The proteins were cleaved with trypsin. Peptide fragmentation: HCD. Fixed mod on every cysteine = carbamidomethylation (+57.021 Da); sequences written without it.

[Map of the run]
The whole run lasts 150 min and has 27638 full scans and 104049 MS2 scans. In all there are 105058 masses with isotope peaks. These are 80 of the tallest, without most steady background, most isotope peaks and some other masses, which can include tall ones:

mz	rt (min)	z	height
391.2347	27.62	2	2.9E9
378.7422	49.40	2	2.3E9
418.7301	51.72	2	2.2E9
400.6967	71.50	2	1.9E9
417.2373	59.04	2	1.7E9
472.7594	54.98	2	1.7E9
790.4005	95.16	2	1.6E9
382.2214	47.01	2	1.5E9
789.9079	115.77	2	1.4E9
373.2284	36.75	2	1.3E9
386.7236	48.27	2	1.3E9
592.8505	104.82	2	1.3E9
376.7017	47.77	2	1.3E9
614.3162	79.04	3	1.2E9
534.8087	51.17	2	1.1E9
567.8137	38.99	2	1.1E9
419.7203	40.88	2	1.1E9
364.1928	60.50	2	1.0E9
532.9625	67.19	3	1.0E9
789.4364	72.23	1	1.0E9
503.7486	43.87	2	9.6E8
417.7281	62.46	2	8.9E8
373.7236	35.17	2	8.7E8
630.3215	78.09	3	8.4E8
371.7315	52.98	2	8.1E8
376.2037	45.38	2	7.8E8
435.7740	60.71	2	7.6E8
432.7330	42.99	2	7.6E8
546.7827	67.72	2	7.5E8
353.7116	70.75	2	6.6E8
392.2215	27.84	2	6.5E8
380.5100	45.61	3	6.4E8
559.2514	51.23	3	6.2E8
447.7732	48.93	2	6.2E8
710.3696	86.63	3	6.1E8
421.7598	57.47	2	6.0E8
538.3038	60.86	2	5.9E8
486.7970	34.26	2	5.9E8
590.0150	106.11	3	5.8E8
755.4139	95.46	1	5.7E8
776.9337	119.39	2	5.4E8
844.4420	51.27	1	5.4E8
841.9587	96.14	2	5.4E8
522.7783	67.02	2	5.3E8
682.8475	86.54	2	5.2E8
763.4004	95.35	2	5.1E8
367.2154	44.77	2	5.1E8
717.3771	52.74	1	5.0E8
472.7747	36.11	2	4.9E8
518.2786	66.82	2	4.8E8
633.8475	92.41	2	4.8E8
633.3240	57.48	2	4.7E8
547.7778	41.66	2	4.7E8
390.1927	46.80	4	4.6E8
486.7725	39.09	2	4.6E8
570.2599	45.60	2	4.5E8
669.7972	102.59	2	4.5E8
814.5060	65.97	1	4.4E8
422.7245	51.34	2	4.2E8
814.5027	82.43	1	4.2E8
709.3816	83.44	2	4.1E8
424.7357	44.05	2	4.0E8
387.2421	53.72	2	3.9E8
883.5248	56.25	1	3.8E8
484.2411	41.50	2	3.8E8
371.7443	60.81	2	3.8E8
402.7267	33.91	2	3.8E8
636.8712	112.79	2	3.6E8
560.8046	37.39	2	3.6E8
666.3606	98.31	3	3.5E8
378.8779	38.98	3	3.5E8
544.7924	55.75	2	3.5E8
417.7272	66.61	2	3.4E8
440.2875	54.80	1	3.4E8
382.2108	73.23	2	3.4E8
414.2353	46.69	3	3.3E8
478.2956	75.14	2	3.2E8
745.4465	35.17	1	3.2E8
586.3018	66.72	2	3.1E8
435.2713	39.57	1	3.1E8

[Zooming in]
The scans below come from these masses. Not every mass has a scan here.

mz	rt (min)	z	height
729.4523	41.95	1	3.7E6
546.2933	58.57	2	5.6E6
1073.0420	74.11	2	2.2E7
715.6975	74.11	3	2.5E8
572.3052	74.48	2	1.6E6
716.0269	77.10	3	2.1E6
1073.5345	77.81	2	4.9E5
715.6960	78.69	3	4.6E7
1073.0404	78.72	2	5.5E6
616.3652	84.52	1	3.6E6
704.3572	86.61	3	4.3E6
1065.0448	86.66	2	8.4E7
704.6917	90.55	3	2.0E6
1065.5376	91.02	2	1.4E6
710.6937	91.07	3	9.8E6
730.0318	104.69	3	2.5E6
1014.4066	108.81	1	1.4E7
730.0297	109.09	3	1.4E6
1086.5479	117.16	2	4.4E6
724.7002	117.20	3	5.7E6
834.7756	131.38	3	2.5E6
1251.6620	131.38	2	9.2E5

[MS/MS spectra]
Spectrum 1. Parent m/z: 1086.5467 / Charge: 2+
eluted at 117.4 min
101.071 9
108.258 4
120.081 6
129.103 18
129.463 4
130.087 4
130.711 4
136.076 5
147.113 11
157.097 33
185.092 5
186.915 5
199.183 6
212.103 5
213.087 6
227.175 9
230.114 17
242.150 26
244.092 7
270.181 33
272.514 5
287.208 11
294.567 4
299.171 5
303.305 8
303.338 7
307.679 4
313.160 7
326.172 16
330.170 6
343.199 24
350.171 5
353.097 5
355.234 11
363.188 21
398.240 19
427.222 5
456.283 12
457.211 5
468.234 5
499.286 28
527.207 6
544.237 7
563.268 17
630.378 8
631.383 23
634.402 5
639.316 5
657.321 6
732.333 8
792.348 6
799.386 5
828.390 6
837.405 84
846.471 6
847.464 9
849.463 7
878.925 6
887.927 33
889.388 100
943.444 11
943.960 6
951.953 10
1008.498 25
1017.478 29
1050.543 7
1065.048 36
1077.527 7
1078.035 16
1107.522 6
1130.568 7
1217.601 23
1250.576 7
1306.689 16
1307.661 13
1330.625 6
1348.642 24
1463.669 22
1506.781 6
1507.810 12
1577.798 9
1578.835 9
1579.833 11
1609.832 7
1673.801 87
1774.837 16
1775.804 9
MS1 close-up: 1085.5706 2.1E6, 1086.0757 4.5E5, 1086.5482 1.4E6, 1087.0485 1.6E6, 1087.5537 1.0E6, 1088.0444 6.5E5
Rank 1: [Carbamyl]-LLQTPIDMSLKPNDAESEK (90%)
Ion assignments: 147.113 = y1 | 363.188 = y3 | 563.268 = y5 | 889.388 = y8 | 1017.478 = y9 | 1130.568 = y10 | 1217.601 = y11 | 1348.642 = y12 | 1463.669 = y13 | 732.333 = y13 2+ | 1673.801 = y15 | 837.405 = y15 2+ | 1774.837 = y16 | 887.927 = y16 2+ | 951.953 = y17 2+ | 1008.498 = y18 2+ | 157.097 = b1 | 270.181 = b2 | 398.240 = b3 | 499.286 = b4 | 1609.832 = b14 | 130.087 = y1-NH3 | 1330.625 = y12-H2O | 828.390 = y15-H2O 2+ | 878.925 = y16-H2O 2+ | 943.444 = y17-NH3 2+ | 129.103 = a1 | 1078.035 = parent-NH3 2+ | 212.103 = internal PN | 230.114 = internal QT | 242.150 = internal LQ | 326.172 = internal PID | 343.199 = internal LQT | 457.211 = internal PIDM | 527.207 = internal PNDAE | 101.071 = immonium Q

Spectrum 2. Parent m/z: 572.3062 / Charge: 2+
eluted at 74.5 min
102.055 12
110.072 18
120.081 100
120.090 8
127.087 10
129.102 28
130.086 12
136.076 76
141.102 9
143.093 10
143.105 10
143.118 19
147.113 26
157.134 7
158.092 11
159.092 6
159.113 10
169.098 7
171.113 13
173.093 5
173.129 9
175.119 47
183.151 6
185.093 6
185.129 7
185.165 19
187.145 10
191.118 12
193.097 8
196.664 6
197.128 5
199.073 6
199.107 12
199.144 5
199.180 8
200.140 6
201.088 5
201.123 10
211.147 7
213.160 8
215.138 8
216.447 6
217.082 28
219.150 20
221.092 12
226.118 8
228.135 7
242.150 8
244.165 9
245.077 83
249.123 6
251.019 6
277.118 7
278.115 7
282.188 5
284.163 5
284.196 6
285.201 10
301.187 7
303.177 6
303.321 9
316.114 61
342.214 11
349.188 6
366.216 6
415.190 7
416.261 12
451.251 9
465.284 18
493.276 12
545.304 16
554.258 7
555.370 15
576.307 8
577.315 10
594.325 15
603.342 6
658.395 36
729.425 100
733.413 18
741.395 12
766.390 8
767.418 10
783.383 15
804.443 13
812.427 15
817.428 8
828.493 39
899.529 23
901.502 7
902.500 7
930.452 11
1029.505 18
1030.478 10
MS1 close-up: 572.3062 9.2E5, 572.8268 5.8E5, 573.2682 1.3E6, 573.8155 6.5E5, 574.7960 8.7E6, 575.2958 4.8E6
Rank 1: DEAVALEIQR (99%)
Ion assignments: 175.119 = y1 | 303.177 = y2 | 416.261 = y3 | 545.304 = y4 | 729.425 = y6 | 828.493 = y7 | 899.529 = y8 | 245.077 = b2 | 316.114 = b3 | 158.092 = y1-NH3 | 217.082 = a2 | 242.150 = internal AVA | 284.196 = internal VAL | 102.055 = immonium E

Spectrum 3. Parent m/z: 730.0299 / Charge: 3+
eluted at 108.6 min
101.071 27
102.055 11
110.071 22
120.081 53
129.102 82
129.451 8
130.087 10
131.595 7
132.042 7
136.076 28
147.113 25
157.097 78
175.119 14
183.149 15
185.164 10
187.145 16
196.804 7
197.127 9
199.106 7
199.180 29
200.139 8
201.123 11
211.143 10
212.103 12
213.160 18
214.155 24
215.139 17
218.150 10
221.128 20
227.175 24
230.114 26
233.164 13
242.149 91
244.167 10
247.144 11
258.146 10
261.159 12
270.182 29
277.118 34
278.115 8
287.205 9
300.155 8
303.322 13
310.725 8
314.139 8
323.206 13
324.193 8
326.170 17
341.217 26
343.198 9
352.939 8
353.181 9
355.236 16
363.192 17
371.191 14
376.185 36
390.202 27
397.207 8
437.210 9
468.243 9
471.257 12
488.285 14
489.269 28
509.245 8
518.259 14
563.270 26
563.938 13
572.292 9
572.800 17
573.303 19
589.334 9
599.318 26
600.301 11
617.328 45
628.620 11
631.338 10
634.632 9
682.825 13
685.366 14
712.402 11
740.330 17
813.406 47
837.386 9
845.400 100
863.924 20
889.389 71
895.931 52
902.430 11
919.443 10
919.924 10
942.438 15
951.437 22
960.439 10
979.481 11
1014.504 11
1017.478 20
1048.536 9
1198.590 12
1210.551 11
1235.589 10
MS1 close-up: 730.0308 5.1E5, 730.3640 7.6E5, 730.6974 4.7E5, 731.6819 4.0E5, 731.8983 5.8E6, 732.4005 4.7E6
Relative to scan 1, this peptide measures about 15.99 Da heavier. Recurring here: that scan's b1, b2, y1, y3, y5, y8 and y9. Moved by the same mass, divided by the ion's charge: that scan's y13 2+ to 740.330, y15 2+ to 845.400, y16 2+ to 895.931.
Rank 1: [Carbamyl]-LLQTPIDM[Oxidation]SLKPNDAESEK (85%)
Ion assignments: 147.113 = y1 | 363.192 = y3 | 563.270 = y5 | 889.389 = y8 | 1017.478 = y9 | 509.245 = y9 2+ | 682.825 = y12 2+ | 740.330 = y13 2+ | 845.400 = y15 2+ | 895.931 = y16 2+ | 157.097 = b1 | 270.182 = b2 | 813.406 = b14 2+ | 130.087 = y1-NH3 | 258.146 = y2-H2O | 600.301 = y11-H2O 2+ | 863.924 = y16-CH4SO 2+ | 951.437 = y17-NH3 2+ | 129.102 = a1 | 326.170 = internal PID | 343.198 = internal LQT | 101.071 = immonium Q | 102.055 = immonium E

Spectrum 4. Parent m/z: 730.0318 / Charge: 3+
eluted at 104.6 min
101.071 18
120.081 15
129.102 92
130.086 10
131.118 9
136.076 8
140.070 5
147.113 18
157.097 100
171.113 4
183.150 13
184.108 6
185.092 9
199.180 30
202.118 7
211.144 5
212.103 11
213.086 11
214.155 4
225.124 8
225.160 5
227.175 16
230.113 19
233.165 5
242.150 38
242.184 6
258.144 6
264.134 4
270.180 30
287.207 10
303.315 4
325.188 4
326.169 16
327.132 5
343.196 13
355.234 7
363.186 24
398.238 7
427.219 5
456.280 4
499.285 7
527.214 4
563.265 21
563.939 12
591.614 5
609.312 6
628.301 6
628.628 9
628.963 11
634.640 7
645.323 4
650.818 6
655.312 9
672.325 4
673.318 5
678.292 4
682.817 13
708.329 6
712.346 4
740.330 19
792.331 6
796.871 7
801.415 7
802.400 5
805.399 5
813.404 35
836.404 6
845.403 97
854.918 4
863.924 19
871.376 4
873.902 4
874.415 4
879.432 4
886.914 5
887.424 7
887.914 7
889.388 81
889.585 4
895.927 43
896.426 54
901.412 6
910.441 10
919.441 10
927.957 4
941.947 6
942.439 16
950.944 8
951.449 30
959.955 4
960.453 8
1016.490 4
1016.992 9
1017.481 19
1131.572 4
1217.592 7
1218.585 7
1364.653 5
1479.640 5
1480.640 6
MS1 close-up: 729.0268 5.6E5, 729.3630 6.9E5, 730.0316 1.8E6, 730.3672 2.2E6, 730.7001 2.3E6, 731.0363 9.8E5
Same precursor as scan 3, but 4 min earlier. Recurring here: that scan's y3, y5, y8, y9, y12 2+, y13 2+, y15 2+ and y16 2+.
Rank 1: [Carbamyl]-LLQTPIDM[Oxidation]SLKPNDAESEK (85%)
Ion assignments: 147.113 = y1 | 363.186 = y3 | 563.265 = y5 | 678.292 = y6 | 792.331 = y7 | 889.388 = y8 | 1017.481 = y9 | 1217.592 = y11 | 609.312 = y11 2+ | 1364.653 = y12 | 682.817 = y12 2+ | 1479.640 = y13 | 740.330 = y13 2+ | 796.871 = y14 2+ | 845.403 = y15 2+ | 895.927 = y16 2+ | 959.955 = y17 2+ | 1016.490 = y18 2+ | 157.097 = b1 | 270.180 = b2 | 398.238 = b3 | 499.285 = b4 | 813.404 = b14 2+ | 130.086 = y1-NH3 | 258.144 = y2-H2O | 871.376 = y8-H2O | 650.818 = y12-CH4SO 2+ | 708.329 = y13-CH4SO 2+ | 836.404 = y15-H2O 2+ | 863.924 = y16-CH4SO 2+ | 886.914 = y16-H2O 2+ | 887.424 = y16-NH3 2+ | 927.957 = y17-CH4SO 2+ | 950.944 = y17-H2O 2+ | 951.449 = y17-NH3 2+ | 129.102 = a1 | 242.184 = a2 | 183.150 = internal PI-CO | 184.108 = internal PN-CO | 202.118 = internal QT-CO | 211.144 = internal PI | 212.103 = internal PN | 214.155 = internal LQ-CO | 230.113 = internal QT | 242.150 = internal LQ | 325.188 = internal LQT-H2O | 326.169 = internal PID | 343.196 = internal LQT | 427.219 = internal TPID | 673.318 = internal PIDM[Oxidation]SL | 101.071 = immonium Q | 896.426 = y16 2+ isotope | 960.453 = y17 2+ isotope | 1016.992 = y18 2+ isotope | 1218.585 = y11 isotope | 1480.640 = y13 isotope

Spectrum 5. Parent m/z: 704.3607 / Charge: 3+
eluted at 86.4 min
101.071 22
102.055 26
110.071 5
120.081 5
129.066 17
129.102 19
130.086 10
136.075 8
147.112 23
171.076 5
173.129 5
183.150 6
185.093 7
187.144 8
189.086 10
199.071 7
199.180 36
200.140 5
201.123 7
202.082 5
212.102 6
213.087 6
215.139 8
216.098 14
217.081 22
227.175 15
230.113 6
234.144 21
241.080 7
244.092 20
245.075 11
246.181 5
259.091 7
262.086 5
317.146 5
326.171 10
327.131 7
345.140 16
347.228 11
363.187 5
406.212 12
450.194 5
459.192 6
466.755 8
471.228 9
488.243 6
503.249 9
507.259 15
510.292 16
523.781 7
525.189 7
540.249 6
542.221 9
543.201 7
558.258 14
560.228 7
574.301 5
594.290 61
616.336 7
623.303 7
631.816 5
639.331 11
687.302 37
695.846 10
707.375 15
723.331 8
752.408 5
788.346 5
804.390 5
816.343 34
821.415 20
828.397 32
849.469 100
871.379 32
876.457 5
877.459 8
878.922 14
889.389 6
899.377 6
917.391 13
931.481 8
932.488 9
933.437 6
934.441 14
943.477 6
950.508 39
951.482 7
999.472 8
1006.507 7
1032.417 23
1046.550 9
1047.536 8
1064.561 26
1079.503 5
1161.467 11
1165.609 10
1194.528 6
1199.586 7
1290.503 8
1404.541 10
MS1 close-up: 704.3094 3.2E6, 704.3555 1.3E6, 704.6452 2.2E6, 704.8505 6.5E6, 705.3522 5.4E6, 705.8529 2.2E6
Rank 1: LLQTPIDMSLKPND[Dehydrated]AESEK (40%); else LLQTPIDMSLKPNDAE[Dehydrated]SEK (20%); else LLQTPIDMS[Dehydrated]LKPNDAESEK (15%); else LLQTPID[Dehydrated]MSLKPNDAESEK (10%)
The site of the modification is ambiguous.
Ion assignments (first sequence): 147.112 = y1 | 363.187 = y3 | 871.379 = y8 | 999.472 = y9 | 1199.586 = y11 | 723.331 = y13 2+ | 828.397 = y15 2+ | 878.922 = y16 2+ | 227.175 = b2 | 129.102 = y1-H2O | 130.086 = y1-NH3 | 934.441 = y17-NH3 2+ | 199.180 = a2 | 101.071 = immonium Q | 102.055 = immonium E

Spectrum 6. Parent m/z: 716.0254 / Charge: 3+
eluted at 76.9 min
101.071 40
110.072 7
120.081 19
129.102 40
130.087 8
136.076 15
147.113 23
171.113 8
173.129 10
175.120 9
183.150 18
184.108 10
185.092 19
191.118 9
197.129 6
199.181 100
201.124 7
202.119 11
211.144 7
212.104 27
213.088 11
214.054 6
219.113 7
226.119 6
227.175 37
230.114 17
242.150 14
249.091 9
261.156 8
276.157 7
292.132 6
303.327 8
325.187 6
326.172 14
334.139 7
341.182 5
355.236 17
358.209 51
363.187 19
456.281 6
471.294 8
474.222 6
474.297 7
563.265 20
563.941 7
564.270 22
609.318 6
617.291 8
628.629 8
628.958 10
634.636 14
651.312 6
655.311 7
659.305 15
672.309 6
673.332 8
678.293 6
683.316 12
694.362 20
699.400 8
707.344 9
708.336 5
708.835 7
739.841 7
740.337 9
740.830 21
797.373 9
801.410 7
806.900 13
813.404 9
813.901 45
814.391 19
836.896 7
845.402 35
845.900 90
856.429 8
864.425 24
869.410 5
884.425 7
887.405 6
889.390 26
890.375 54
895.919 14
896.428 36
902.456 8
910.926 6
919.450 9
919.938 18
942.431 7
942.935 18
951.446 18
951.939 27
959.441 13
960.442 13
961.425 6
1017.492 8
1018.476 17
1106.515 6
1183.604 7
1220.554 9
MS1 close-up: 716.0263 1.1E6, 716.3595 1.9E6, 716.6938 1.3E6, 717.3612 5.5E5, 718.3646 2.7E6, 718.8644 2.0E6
Relative to scan 3, this peptide measures about 42.01 Da lighter. The peaks in common include scan 3's y1, y3 and y5.
Rank 1: LLQTPIDM[Oxidation]SLKPN[Deamidated]DAESEK (95%)
Ion assignments: 147.113 = y1 | 276.157 = y2 | 363.187 = y3 | 563.265 = y5 | 678.293 = y6 | 890.375 = y8 | 1018.476 = y9 | 683.316 = y12 2+ | 740.830 = y13 2+ | 797.373 = y14 2+ | 845.900 = y15 2+ | 896.428 = y16 2+ | 960.442 = y17 2+ | 227.175 = b2 | 355.236 = b3 | 456.281 = b4 | 129.102 = y1-H2O | 130.087 = y1-NH3 | 474.222 = y4-H2O | 651.312 = y12-CH4SO 2+ | 813.901 = y15-CH4SO 2+ | 836.896 = y15-H2O 2+ | 864.425 = y16-CH4SO 2+ | 887.405 = y16-H2O 2+ | 951.446 = y17-H2O 2+ | 951.939 = y17-NH3 2+ | 199.181 = a2 | 326.172 = internal PID | 341.182 = internal KPN[Deamidated] | 101.071 = immonium Q

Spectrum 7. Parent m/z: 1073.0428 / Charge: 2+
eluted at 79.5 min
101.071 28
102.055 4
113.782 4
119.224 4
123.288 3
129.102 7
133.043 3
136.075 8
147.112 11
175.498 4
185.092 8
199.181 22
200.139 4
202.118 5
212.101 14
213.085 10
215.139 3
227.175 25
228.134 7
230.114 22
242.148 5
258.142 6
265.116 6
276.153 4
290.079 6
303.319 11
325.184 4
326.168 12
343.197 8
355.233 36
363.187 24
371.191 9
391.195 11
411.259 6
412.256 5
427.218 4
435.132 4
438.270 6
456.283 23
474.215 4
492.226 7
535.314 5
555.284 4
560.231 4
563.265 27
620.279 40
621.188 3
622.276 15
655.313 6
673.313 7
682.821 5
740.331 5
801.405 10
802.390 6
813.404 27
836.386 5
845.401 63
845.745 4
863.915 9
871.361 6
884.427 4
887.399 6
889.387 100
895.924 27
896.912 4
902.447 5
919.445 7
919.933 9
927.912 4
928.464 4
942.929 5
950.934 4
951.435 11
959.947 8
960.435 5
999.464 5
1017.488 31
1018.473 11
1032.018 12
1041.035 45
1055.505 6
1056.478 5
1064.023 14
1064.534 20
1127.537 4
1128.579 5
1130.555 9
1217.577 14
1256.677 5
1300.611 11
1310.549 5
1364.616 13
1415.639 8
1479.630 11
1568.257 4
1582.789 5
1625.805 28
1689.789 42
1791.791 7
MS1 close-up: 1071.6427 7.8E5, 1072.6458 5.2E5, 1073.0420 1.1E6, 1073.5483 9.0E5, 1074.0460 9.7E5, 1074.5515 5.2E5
Compared with scan 6, the neutral mass is about 0.98 Da lighter. Shared peaks include that scan's b2, b3, b4, y1, y2, y3 and y5. Moved by the same mass, divided by the ion's charge: that scan's y8 to 889.387, y9 to 1017.488, y12 2+ to 682.821, y13 2+ to 740.331, y15 2+ to 845.401.
Rank 1: LLQTPIDM[Oxidation]SLKPNDAESEK (99%)
Ion assignments: 147.112 = y1 | 276.153 = y2 | 363.187 = y3 | 492.226 = y4 | 563.265 = y5 | 889.387 = y8 | 1017.488 = y9 | 1130.555 = y10 | 1217.577 = y11 | 1364.616 = y12 | 682.821 = y12 2+ | 1479.630 = y13 | 740.331 = y13 2+ | 1689.789 = y15 | 845.401 = y15 2+ | 895.924 = y16 2+ | 959.947 = y17 2+ | 227.175 = b2 | 355.233 = b3 | 456.283 = b4 | 928.464 = b8 | 1128.579 = b10 | 1256.677 = b11 | 1582.789 = b14 | 129.102 = y1-H2O | 258.142 = y2-H2O | 474.215 = y4-H2O | 871.361 = y8-H2O | 999.464 = y9-H2O | 813.404 = y15-CH4SO 2+ | 836.386 = y15-H2O 2+ | 887.399 = y16-NH3 2+ | 950.934 = y17-H2O 2+ | 951.435 = y17-NH3 2+ | 438.270 = b4-H2O | 535.314 = b5-H2O | 199.181 = a2 | 1041.035 = parent-CH4SO 2+ | 1064.023 = parent-H2O 2+ | 1064.534 = parent-NH3 2+ | 202.118 = internal QT-CO | 212.101 = internal PN | 230.114 = internal QT | 242.148 = internal LQ | 325.184 = internal LQT-H2O | 326.168 = internal PID | 343.197 = internal LQT | 427.218 = internal TPID | 560.231 = internal PIDM[Oxidation]S | 101.071 = immonium Q | 102.055 = immonium E

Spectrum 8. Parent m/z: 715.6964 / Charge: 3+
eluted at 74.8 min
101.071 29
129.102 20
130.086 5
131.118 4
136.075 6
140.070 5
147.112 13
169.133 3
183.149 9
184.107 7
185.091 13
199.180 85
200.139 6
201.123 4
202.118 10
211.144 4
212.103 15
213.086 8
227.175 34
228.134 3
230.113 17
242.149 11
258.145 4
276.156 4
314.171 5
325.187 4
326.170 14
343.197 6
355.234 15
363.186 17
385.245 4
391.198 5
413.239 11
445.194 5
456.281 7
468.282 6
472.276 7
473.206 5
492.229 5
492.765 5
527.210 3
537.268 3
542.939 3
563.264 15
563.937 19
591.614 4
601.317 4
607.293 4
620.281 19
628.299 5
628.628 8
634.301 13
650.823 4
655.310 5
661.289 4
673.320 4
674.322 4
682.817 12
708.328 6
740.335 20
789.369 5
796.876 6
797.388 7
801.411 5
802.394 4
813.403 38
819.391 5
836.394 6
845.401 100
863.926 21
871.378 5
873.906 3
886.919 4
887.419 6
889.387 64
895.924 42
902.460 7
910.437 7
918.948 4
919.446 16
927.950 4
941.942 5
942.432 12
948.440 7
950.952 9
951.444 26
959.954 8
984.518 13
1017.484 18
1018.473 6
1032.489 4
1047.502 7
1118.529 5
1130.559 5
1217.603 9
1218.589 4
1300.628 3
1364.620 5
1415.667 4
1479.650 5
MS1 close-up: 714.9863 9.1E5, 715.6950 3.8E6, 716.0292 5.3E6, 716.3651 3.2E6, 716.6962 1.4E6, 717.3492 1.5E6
The same neutral mass as scan 7, in a different charge state, but 5 min earlier. Recurring here: that scan's y11, y12, y12 2+, y13, y13 2+, y15 2+, y16 2+ and y17 2+.
Rank 1: LLQTPIDM[Oxidation]SLKPNDAESEK (99%)
Ion assignments: 147.112 = y1 | 276.156 = y2 | 363.186 = y3 | 492.229 = y4 | 563.264 = y5 | 889.387 = y8 | 445.194 = y8 2+ | 1017.484 = y9 | 1130.559 = y10 | 1217.603 = y11 | 1364.620 = y12 | 682.817 = y12 2+ | 1479.650 = y13 | 740.335 = y13 2+ | 796.876 = y14 2+ | 845.401 = y15 2+ | 895.924 = y16 2+ | 959.954 = y17 2+ | 227.175 = b2 | 355.234 = b3 | 456.281 = b4 | 129.102 = y1-H2O | 130.086 = y1-NH3 | 258.145 = y2-H2O | 871.378 = y8-H2O | 1300.628 = y12-CH4SO | 650.823 = y12-CH4SO 2+ | 1415.667 = y13-CH4SO | 813.403 = y15-CH4SO 2+ | 836.394 = y15-H2O 2+ | 863.926 = y16-CH4SO 2+ | 886.919 = y16-H2O 2+ | 887.419 = y16-NH3 2+ | 927.950 = y17-CH4SO 2+ | 950.952 = y17-H2O 2+ | 951.444 = y17-NH3 2+ | 199.180 = a2 | 183.149 = internal PI-CO | 184.107 = internal PN-CO | 201.123 = internal SL | 202.118 = internal QT-CO | 211.144 = internal PI | 212.103 = internal PN | 230.113 = internal QT | 242.149 = internal LQ | 325.187 = internal LQT-H2O | 326.170 = internal PID | 343.197 = internal LQT | 473.206 = internal PIDM[Oxidation] | 527.210 = internal PNDAE | 673.320 = internal PIDM[Oxidation]SL | 101.071 = immonium Q

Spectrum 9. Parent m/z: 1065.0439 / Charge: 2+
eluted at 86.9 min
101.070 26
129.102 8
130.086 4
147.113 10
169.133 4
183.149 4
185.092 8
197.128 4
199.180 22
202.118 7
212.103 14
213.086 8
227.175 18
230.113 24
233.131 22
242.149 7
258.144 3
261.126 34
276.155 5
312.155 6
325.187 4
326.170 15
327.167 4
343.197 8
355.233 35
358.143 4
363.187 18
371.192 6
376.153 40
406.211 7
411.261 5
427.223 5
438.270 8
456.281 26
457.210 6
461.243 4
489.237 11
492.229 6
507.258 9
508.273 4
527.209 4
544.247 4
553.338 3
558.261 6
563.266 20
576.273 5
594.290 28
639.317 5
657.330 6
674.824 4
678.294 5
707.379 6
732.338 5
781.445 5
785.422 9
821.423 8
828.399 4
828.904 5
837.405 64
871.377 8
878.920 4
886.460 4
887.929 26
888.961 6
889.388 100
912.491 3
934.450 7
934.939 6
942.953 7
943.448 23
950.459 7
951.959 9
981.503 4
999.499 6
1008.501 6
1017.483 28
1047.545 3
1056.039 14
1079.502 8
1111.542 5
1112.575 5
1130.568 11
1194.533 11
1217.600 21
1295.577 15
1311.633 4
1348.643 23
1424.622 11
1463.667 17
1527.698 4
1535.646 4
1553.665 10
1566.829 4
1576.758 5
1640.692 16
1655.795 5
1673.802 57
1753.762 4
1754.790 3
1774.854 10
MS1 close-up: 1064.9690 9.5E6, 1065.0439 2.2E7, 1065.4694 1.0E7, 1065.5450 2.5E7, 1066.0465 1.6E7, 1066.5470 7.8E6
Relative to scan 8, the neutral mass is about 15.99 Da lighter. The peaks in common include that scan's y2, y3, y4, y5, y8, y9, y10 and y11. Moved by the same mass, divided by the ion's charge: that scan's y12 to 1348.643, y12 2+ to 674.824, y13 to 1463.667, y13 2+ to 732.338, y15 2+ to 837.405.
Rank 1: LLQTPIDMSLKPNDAESEK (99%)
Ion assignments: 147.113 = y1 | 276.155 = y2 | 363.187 = y3 | 492.229 = y4 | 563.266 = y5 | 678.294 = y6 | 889.388 = y8 | 1017.483 = y9 | 1130.568 = y10 | 1217.600 = y11 | 1348.643 = y12 | 674.824 = y12 2+ | 1463.667 = y13 | 732.338 = y13 2+ | 1576.758 = y14 | 1673.802 = y15 | 837.405 = y15 2+ | 1774.854 = y16 | 887.929 = y16 2+ | 951.959 = y17 2+ | 1008.501 = y18 2+ | 227.175 = b2 | 355.233 = b3 | 456.281 = b4 | 553.338 = b5 | 781.445 = b7 | 912.491 = b8 | 1566.829 = b14 | 129.102 = y1-H2O | 130.086 = y1-NH3 | 258.144 = y2-H2O | 871.377 = y8-H2O | 1655.795 = y15-H2O | 828.399 = y15-H2O 2+ | 878.920 = y16-H2O 2+ | 942.953 = y17-H2O 2+ | 943.448 = y17-NH3 2+ | 438.270 = b4-H2O | 981.503 = b9-H2O | 199.180 = a2 | 1056.039 = parent-H2O 2+ | 202.118 = internal QT-CO | 212.103 = internal PN | 230.113 = internal QT | 242.149 = internal LQ | 325.187 = internal LQT-H2O | 326.170 = internal PID | 327.167 = internal QTP | 343.197 = internal LQT | 457.210 = internal PIDM | 527.209 = internal PNDAE | 544.247 = internal PIDMS | 657.330 = internal PIDMSL | 101.070 = immonium Q | 828.904 = y15-H2O 2+ isotope

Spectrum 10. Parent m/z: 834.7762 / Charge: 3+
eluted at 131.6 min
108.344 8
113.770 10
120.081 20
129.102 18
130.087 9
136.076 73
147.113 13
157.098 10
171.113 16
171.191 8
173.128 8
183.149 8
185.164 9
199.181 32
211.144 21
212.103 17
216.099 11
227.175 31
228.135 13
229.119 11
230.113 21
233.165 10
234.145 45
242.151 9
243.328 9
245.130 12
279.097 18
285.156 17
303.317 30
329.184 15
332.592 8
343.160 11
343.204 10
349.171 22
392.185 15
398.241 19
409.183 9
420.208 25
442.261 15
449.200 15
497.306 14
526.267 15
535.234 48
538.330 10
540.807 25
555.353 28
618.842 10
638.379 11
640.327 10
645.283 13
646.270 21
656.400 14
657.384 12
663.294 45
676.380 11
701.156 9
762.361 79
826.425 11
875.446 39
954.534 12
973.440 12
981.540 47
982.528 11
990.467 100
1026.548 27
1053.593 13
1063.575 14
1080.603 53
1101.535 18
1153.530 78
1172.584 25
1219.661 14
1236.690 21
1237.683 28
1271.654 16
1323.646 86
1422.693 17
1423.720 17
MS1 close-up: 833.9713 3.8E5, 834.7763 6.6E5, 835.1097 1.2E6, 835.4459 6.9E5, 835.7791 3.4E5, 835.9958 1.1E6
Rank 1: ILTNLTGGPNVVGLYDIVQDADSK (99%)
Ion assignments: 147.113 = y1 | 234.145 = y2 | 349.171 = y3 | 420.208 = y4 | 535.234 = y5 | 663.294 = y6 | 762.361 = y7 | 875.446 = y8 | 990.467 = y9 | 1153.530 = y10 | 1323.646 = y12 | 1422.693 = y13 | 227.175 = b2 | 442.261 = b4 | 555.353 = b5 | 656.400 = b6 | 981.540 = b10 | 1080.603 = b11 | 1236.690 = b13 | 129.102 = y1-H2O | 130.087 = y1-NH3 | 645.283 = y6-H2O | 646.270 = y6-NH3 | 973.440 = y9-NH3 | 538.330 = b5-NH3 | 638.379 = b6-H2O | 1063.575 = b11-NH3 | 1219.661 = b13-NH3 | 199.181 = a2 | 157.098 = internal VG | 171.113 = internal GL | 212.103 = internal PN | 216.099 = internal TN | 228.135 = internal NL | 229.119 = internal DI | 279.097 = internal YD | 329.184 = internal LTN | 343.160 = internal VQD | 449.200 = internal GLYD | 136.076 = immonium Y | 1237.683 = b13 isotope

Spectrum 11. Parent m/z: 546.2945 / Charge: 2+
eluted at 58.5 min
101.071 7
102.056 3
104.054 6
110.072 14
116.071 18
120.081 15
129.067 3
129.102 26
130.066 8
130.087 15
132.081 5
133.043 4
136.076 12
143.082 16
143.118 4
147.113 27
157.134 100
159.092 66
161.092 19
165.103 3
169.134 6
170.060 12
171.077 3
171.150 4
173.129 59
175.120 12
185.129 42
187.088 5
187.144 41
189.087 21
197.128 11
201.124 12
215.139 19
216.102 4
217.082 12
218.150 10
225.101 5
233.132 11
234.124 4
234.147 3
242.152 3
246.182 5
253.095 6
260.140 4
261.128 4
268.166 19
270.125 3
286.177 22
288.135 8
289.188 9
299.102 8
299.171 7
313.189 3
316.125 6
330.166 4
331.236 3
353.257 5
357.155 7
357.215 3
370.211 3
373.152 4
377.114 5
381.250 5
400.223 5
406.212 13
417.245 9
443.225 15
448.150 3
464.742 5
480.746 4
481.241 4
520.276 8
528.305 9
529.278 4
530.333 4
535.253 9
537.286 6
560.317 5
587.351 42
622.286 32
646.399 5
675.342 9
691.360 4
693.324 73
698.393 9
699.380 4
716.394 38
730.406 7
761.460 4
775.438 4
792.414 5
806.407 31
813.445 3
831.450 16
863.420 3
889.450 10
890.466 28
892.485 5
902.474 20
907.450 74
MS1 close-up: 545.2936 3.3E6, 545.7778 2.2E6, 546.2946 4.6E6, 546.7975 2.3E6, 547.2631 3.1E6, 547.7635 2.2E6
Rank 1: AITLASECVK (99%)
Ion assignments: 147.113 = y1 | 246.182 = y2 | 406.212 = y3 | 535.253 = y4 | 622.286 = y5 | 693.324 = y6 | 806.407 = y7 | 907.450 = y8 | 185.129 = b2 | 286.177 = b3 | 129.102 = y1-H2O | 130.087 = y1-NH3 | 889.450 = y8-H2O | 268.166 = b3-H2O | 381.250 = b4-H2O | 157.134 = a2 | 537.286 = parent-H2O 2+ | 377.114 = internal SEC | 448.150 = internal ASEC | 102.056 = immonium E | 133.043 = immonium C(cam)

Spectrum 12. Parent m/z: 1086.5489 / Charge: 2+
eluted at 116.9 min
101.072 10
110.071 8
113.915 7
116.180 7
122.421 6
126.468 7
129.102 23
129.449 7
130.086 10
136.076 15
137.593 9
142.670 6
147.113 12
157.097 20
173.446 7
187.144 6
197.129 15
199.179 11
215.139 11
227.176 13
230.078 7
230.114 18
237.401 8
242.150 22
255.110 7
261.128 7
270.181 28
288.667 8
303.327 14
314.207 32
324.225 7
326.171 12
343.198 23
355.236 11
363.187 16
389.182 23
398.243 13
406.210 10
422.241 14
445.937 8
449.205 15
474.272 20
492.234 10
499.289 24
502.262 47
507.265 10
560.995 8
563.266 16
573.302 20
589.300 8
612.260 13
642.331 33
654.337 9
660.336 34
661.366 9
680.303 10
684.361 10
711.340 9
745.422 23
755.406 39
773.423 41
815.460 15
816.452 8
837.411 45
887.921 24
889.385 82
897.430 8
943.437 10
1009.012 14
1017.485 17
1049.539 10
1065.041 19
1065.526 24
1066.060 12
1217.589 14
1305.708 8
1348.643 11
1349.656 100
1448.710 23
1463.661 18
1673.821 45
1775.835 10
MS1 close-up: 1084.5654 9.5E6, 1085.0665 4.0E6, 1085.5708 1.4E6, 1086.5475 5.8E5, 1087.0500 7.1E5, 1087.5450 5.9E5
The same precursor as scan 1. The peaks in common include that scan's y8, y9, y11, y12, y13, y15, y15 2+ and y16 2+.
Rank 1: [Carbamyl]-LLQTPIDMSLKPNDAESEK (90%)
Ion assignments: 147.113 = y1 | 363.187 = y3 | 492.234 = y4 | 563.266 = y5 | 889.385 = y8 | 1017.485 = y9 | 1217.589 = y11 | 1348.643 = y12 | 1463.661 = y13 | 1673.821 = y15 | 837.411 = y15 2+ | 887.921 = y16 2+ | 157.097 = b1 | 270.181 = b2 | 398.243 = b3 | 499.289 = b4 | 130.086 = y1-NH3 | 943.437 = y17-NH3 2+ | 129.102 = a1 | 326.171 = internal PID | 343.198 = internal LQT | 101.072 = immonium Q

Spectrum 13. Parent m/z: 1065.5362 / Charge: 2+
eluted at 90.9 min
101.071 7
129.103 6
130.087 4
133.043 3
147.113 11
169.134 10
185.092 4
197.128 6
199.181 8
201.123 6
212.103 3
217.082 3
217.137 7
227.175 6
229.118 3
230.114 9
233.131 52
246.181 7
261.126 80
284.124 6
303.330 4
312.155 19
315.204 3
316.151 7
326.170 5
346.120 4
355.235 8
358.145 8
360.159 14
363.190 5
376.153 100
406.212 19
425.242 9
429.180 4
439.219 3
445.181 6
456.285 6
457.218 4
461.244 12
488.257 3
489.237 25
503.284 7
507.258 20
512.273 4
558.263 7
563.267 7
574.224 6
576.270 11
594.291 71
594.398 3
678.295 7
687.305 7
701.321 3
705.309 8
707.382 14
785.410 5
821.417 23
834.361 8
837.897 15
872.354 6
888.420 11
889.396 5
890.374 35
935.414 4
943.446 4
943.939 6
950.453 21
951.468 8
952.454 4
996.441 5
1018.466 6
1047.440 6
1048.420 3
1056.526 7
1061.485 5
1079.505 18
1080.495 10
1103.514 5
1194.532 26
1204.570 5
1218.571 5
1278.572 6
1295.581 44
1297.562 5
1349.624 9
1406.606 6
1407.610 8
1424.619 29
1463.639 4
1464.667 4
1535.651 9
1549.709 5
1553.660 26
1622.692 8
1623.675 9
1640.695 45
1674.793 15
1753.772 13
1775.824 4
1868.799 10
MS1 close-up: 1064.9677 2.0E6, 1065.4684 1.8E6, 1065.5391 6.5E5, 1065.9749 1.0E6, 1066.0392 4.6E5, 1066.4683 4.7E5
Relative to scan 9, the neutral mass is about 0.98 Da heavier. The peaks in common include that scan's b2, b3, b4, y1, y3, y5 and y6. Moved by the same mass: that scan's y8 to 890.374, y9 to 1018.466, y11 to 1218.571, y12 to 1349.624, y13 to 1464.667.
Rank 1: LLQTPIDMSLKPN[Deamidated]DAESEK (98%)
Ion assignments: 147.113 = y1 | 363.190 = y3 | 563.267 = y5 | 678.295 = y6 | 890.374 = y8 | 1018.466 = y9 | 1218.571 = y11 | 1349.624 = y12 | 1464.667 = y13 | 1674.793 = y15 | 837.897 = y15 2+ | 1775.824 = y16 | 888.420 = y16 2+ | 952.454 = y17 2+ | 227.175 = b2 | 355.235 = b3 | 456.285 = b4 | 129.103 = y1-H2O | 130.087 = y1-NH3 | 872.354 = y8-H2O | 943.446 = y17-H2O 2+ | 943.939 = y17-NH3 2+ | 199.181 = a2 | 1056.526 = parent-H2O 2+ | 101.071 = immonium Q

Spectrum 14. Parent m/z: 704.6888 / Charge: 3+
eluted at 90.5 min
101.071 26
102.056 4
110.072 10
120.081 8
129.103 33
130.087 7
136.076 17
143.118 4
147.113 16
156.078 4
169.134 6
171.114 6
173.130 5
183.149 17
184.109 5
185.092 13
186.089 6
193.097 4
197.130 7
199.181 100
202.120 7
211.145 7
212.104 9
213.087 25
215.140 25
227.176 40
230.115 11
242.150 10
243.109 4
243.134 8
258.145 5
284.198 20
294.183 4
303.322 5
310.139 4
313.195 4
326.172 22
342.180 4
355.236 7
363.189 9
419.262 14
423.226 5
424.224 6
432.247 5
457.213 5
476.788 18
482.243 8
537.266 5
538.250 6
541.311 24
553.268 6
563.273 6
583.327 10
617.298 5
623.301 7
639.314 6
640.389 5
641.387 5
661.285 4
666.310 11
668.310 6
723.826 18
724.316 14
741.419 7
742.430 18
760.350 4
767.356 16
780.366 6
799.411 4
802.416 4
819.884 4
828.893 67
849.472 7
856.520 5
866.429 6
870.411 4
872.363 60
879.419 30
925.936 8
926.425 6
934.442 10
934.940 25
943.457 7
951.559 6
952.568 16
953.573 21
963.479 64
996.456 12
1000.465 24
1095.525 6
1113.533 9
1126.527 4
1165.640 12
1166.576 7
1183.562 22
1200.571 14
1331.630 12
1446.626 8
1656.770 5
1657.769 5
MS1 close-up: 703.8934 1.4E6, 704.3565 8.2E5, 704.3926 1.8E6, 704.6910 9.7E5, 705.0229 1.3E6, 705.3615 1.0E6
Compared with scan 9, this peptide measures about 17.03 Da lighter. The peaks in common include that scan's b2, b3, y1, y3 and y5. Shifted by that mass: scan 9's y8 to 872.363, y9 to 1000.465, y10 to 1113.533, y11 to 1200.571, y12 to 1331.630.
Rank 1: LLQTPIDMSLKPN[Ammonia-loss]DAESEK (70%)
Ion assignments: 147.113 = y1 | 363.189 = y3 | 563.273 = y5 | 872.363 = y8 | 1000.465 = y9 | 1113.533 = y10 | 1200.571 = y11 | 1331.630 = y12 | 666.310 = y12 2+ | 1446.626 = y13 | 723.826 = y13 2+ | 780.366 = y14 2+ | 1656.770 = y15 | 828.893 = y15 2+ | 879.419 = y16 2+ | 943.457 = y17 2+ | 227.176 = b2 | 355.236 = b3 | 129.103 = y1-H2O | 130.087 = y1-NH3 | 258.145 = y2-H2O | 1095.525 = y10-H2O | 1183.562 = y11-NH3 | 819.884 = y15-H2O 2+ | 870.411 = y16-H2O 2+ | 934.442 = y17-H2O 2+ | 934.940 = y17-NH3 2+ | 802.416 = b15-NH3 2+ | 866.429 = b16-H2O 2+ | 199.181 = a2 | 183.149 = internal PI-CO | 202.120 = internal QT-CO | 211.145 = internal PI | 212.104 = internal QT-H2O | 230.115 = internal QT | 242.150 = internal LQ | 326.172 = internal PID | 457.213 = internal PIDM | 101.071 = immonium Q | 102.056 = immonium E | 1657.769 = y15 isotope

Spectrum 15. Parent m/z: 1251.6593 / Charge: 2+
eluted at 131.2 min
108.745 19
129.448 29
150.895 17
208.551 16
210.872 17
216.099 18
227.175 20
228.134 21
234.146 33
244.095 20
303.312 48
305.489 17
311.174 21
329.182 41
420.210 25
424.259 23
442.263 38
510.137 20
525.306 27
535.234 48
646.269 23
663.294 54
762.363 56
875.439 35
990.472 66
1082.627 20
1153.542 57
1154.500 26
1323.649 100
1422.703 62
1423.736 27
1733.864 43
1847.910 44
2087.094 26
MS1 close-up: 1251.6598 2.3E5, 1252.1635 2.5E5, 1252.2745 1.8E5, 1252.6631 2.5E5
The same neutral mass as scan 10, in a different charge state and at about the same time. The peaks in common include that scan's y5, y6, y7, y8, y9, y10, y12 and y13.
Rank 1: ILTNLTGGPNVVGLYDIVQDADSK (99%)
Ion assignments: 234.146 = y2 | 420.210 = y4 | 535.234 = y5 | 663.294 = y6 | 762.363 = y7 | 875.439 = y8 | 990.472 = y9 | 1153.542 = y10 | 1323.649 = y12 | 1422.703 = y13 | 227.175 = b2 | 442.263 = b4 | 646.269 = y6-NH3 | 424.259 = b4-H2O | 216.099 = internal TN | 228.134 = internal NL | 311.174 = internal PNV | 329.182 = internal LTN

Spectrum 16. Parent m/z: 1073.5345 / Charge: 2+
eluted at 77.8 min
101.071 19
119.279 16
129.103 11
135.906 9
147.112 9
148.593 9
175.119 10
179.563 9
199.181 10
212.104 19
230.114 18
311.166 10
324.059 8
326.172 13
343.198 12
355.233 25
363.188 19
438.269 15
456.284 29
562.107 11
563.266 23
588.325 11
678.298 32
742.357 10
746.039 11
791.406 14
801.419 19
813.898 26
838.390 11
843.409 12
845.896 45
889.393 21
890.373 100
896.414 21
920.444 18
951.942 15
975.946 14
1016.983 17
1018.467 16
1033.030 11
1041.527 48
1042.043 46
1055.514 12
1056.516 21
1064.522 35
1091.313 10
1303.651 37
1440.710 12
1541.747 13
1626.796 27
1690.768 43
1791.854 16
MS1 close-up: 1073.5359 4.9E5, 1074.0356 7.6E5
The same neutral mass as scan 6, in a different charge state. Shared peaks include that scan's y1, y3, y5, y6, y8, y9, y15 2+ and y16 2+.
Rank 1: LLQTPIDM[Oxidation]SLKPN[Deamidated]DAESEK (98%)
Ion assignments: 147.112 = y1 | 363.188 = y3 | 563.266 = y5 | 678.298 = y6 | 890.373 = y8 | 1018.467 = y9 | 1690.768 = y15 | 845.896 = y15 2+ | 1791.854 = y16 | 896.414 = y16 2+ | 1016.983 = y18 2+ | 355.233 = b3 | 456.284 = b4 | 129.103 = y1-H2O | 813.898 = y15-CH4SO 2+ | 951.942 = y17-NH3 2+ | 438.269 = b4-H2O | 199.181 = a2 | 1041.527 = parent-CH4SO 2+ | 1064.522 = parent-H2O 2+ | 212.104 = internal QT-H2O | 230.114 = internal QT | 326.172 = internal PID | 343.198 = internal LQT | 101.071 = immonium Q

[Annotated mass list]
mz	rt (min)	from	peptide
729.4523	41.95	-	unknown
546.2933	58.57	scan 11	AITLASECVK
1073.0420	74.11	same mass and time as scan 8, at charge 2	LLQTPIDM[Oxidation]SLKPNDAESEK
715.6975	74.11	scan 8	LLQTPIDM[Oxidation]SLKPNDAESEK
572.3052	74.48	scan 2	DEAVALEIQR
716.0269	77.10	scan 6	LLQTPIDM[Oxidation]SLKPN[Deamidated]DAESEK
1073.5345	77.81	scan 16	LLQTPIDM[Oxidation]SLKPN[Deamidated]DAESEK
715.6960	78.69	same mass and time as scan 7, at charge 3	LLQTPIDM[Oxidation]SLKPNDAESEK
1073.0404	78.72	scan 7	LLQTPIDM[Oxidation]SLKPNDAESEK
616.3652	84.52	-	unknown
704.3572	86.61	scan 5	LLQTPIDMSLKPND[Dehydrated]AESEK (site uncertain)
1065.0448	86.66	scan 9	LLQTPIDMSLKPNDAESEK
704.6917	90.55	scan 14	LLQTPIDMSLKPN[Ammonia-loss]DAESEK (uncertain)
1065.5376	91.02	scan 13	LLQTPIDMSLKPN[Deamidated]DAESEK
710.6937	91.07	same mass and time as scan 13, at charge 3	LLQTPIDMSLKPN[Deamidated]DAESEK
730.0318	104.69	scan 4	[Carbamyl]-LLQTPIDM[Oxidation]SLKPNDAESEK
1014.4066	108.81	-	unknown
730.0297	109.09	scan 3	[Carbamyl]-LLQTPIDM[Oxidation]SLKPNDAESEK
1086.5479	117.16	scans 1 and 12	[Carbamyl]-LLQTPIDMSLKPNDAESEK
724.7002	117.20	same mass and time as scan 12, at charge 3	[Carbamyl]-LLQTPIDMSLKPNDAESEK
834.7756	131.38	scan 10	ILTNLTGGPNVVGLYDIVQDADSK
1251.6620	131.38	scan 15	ILTNLTGGPNVVGLYDIVQDADSK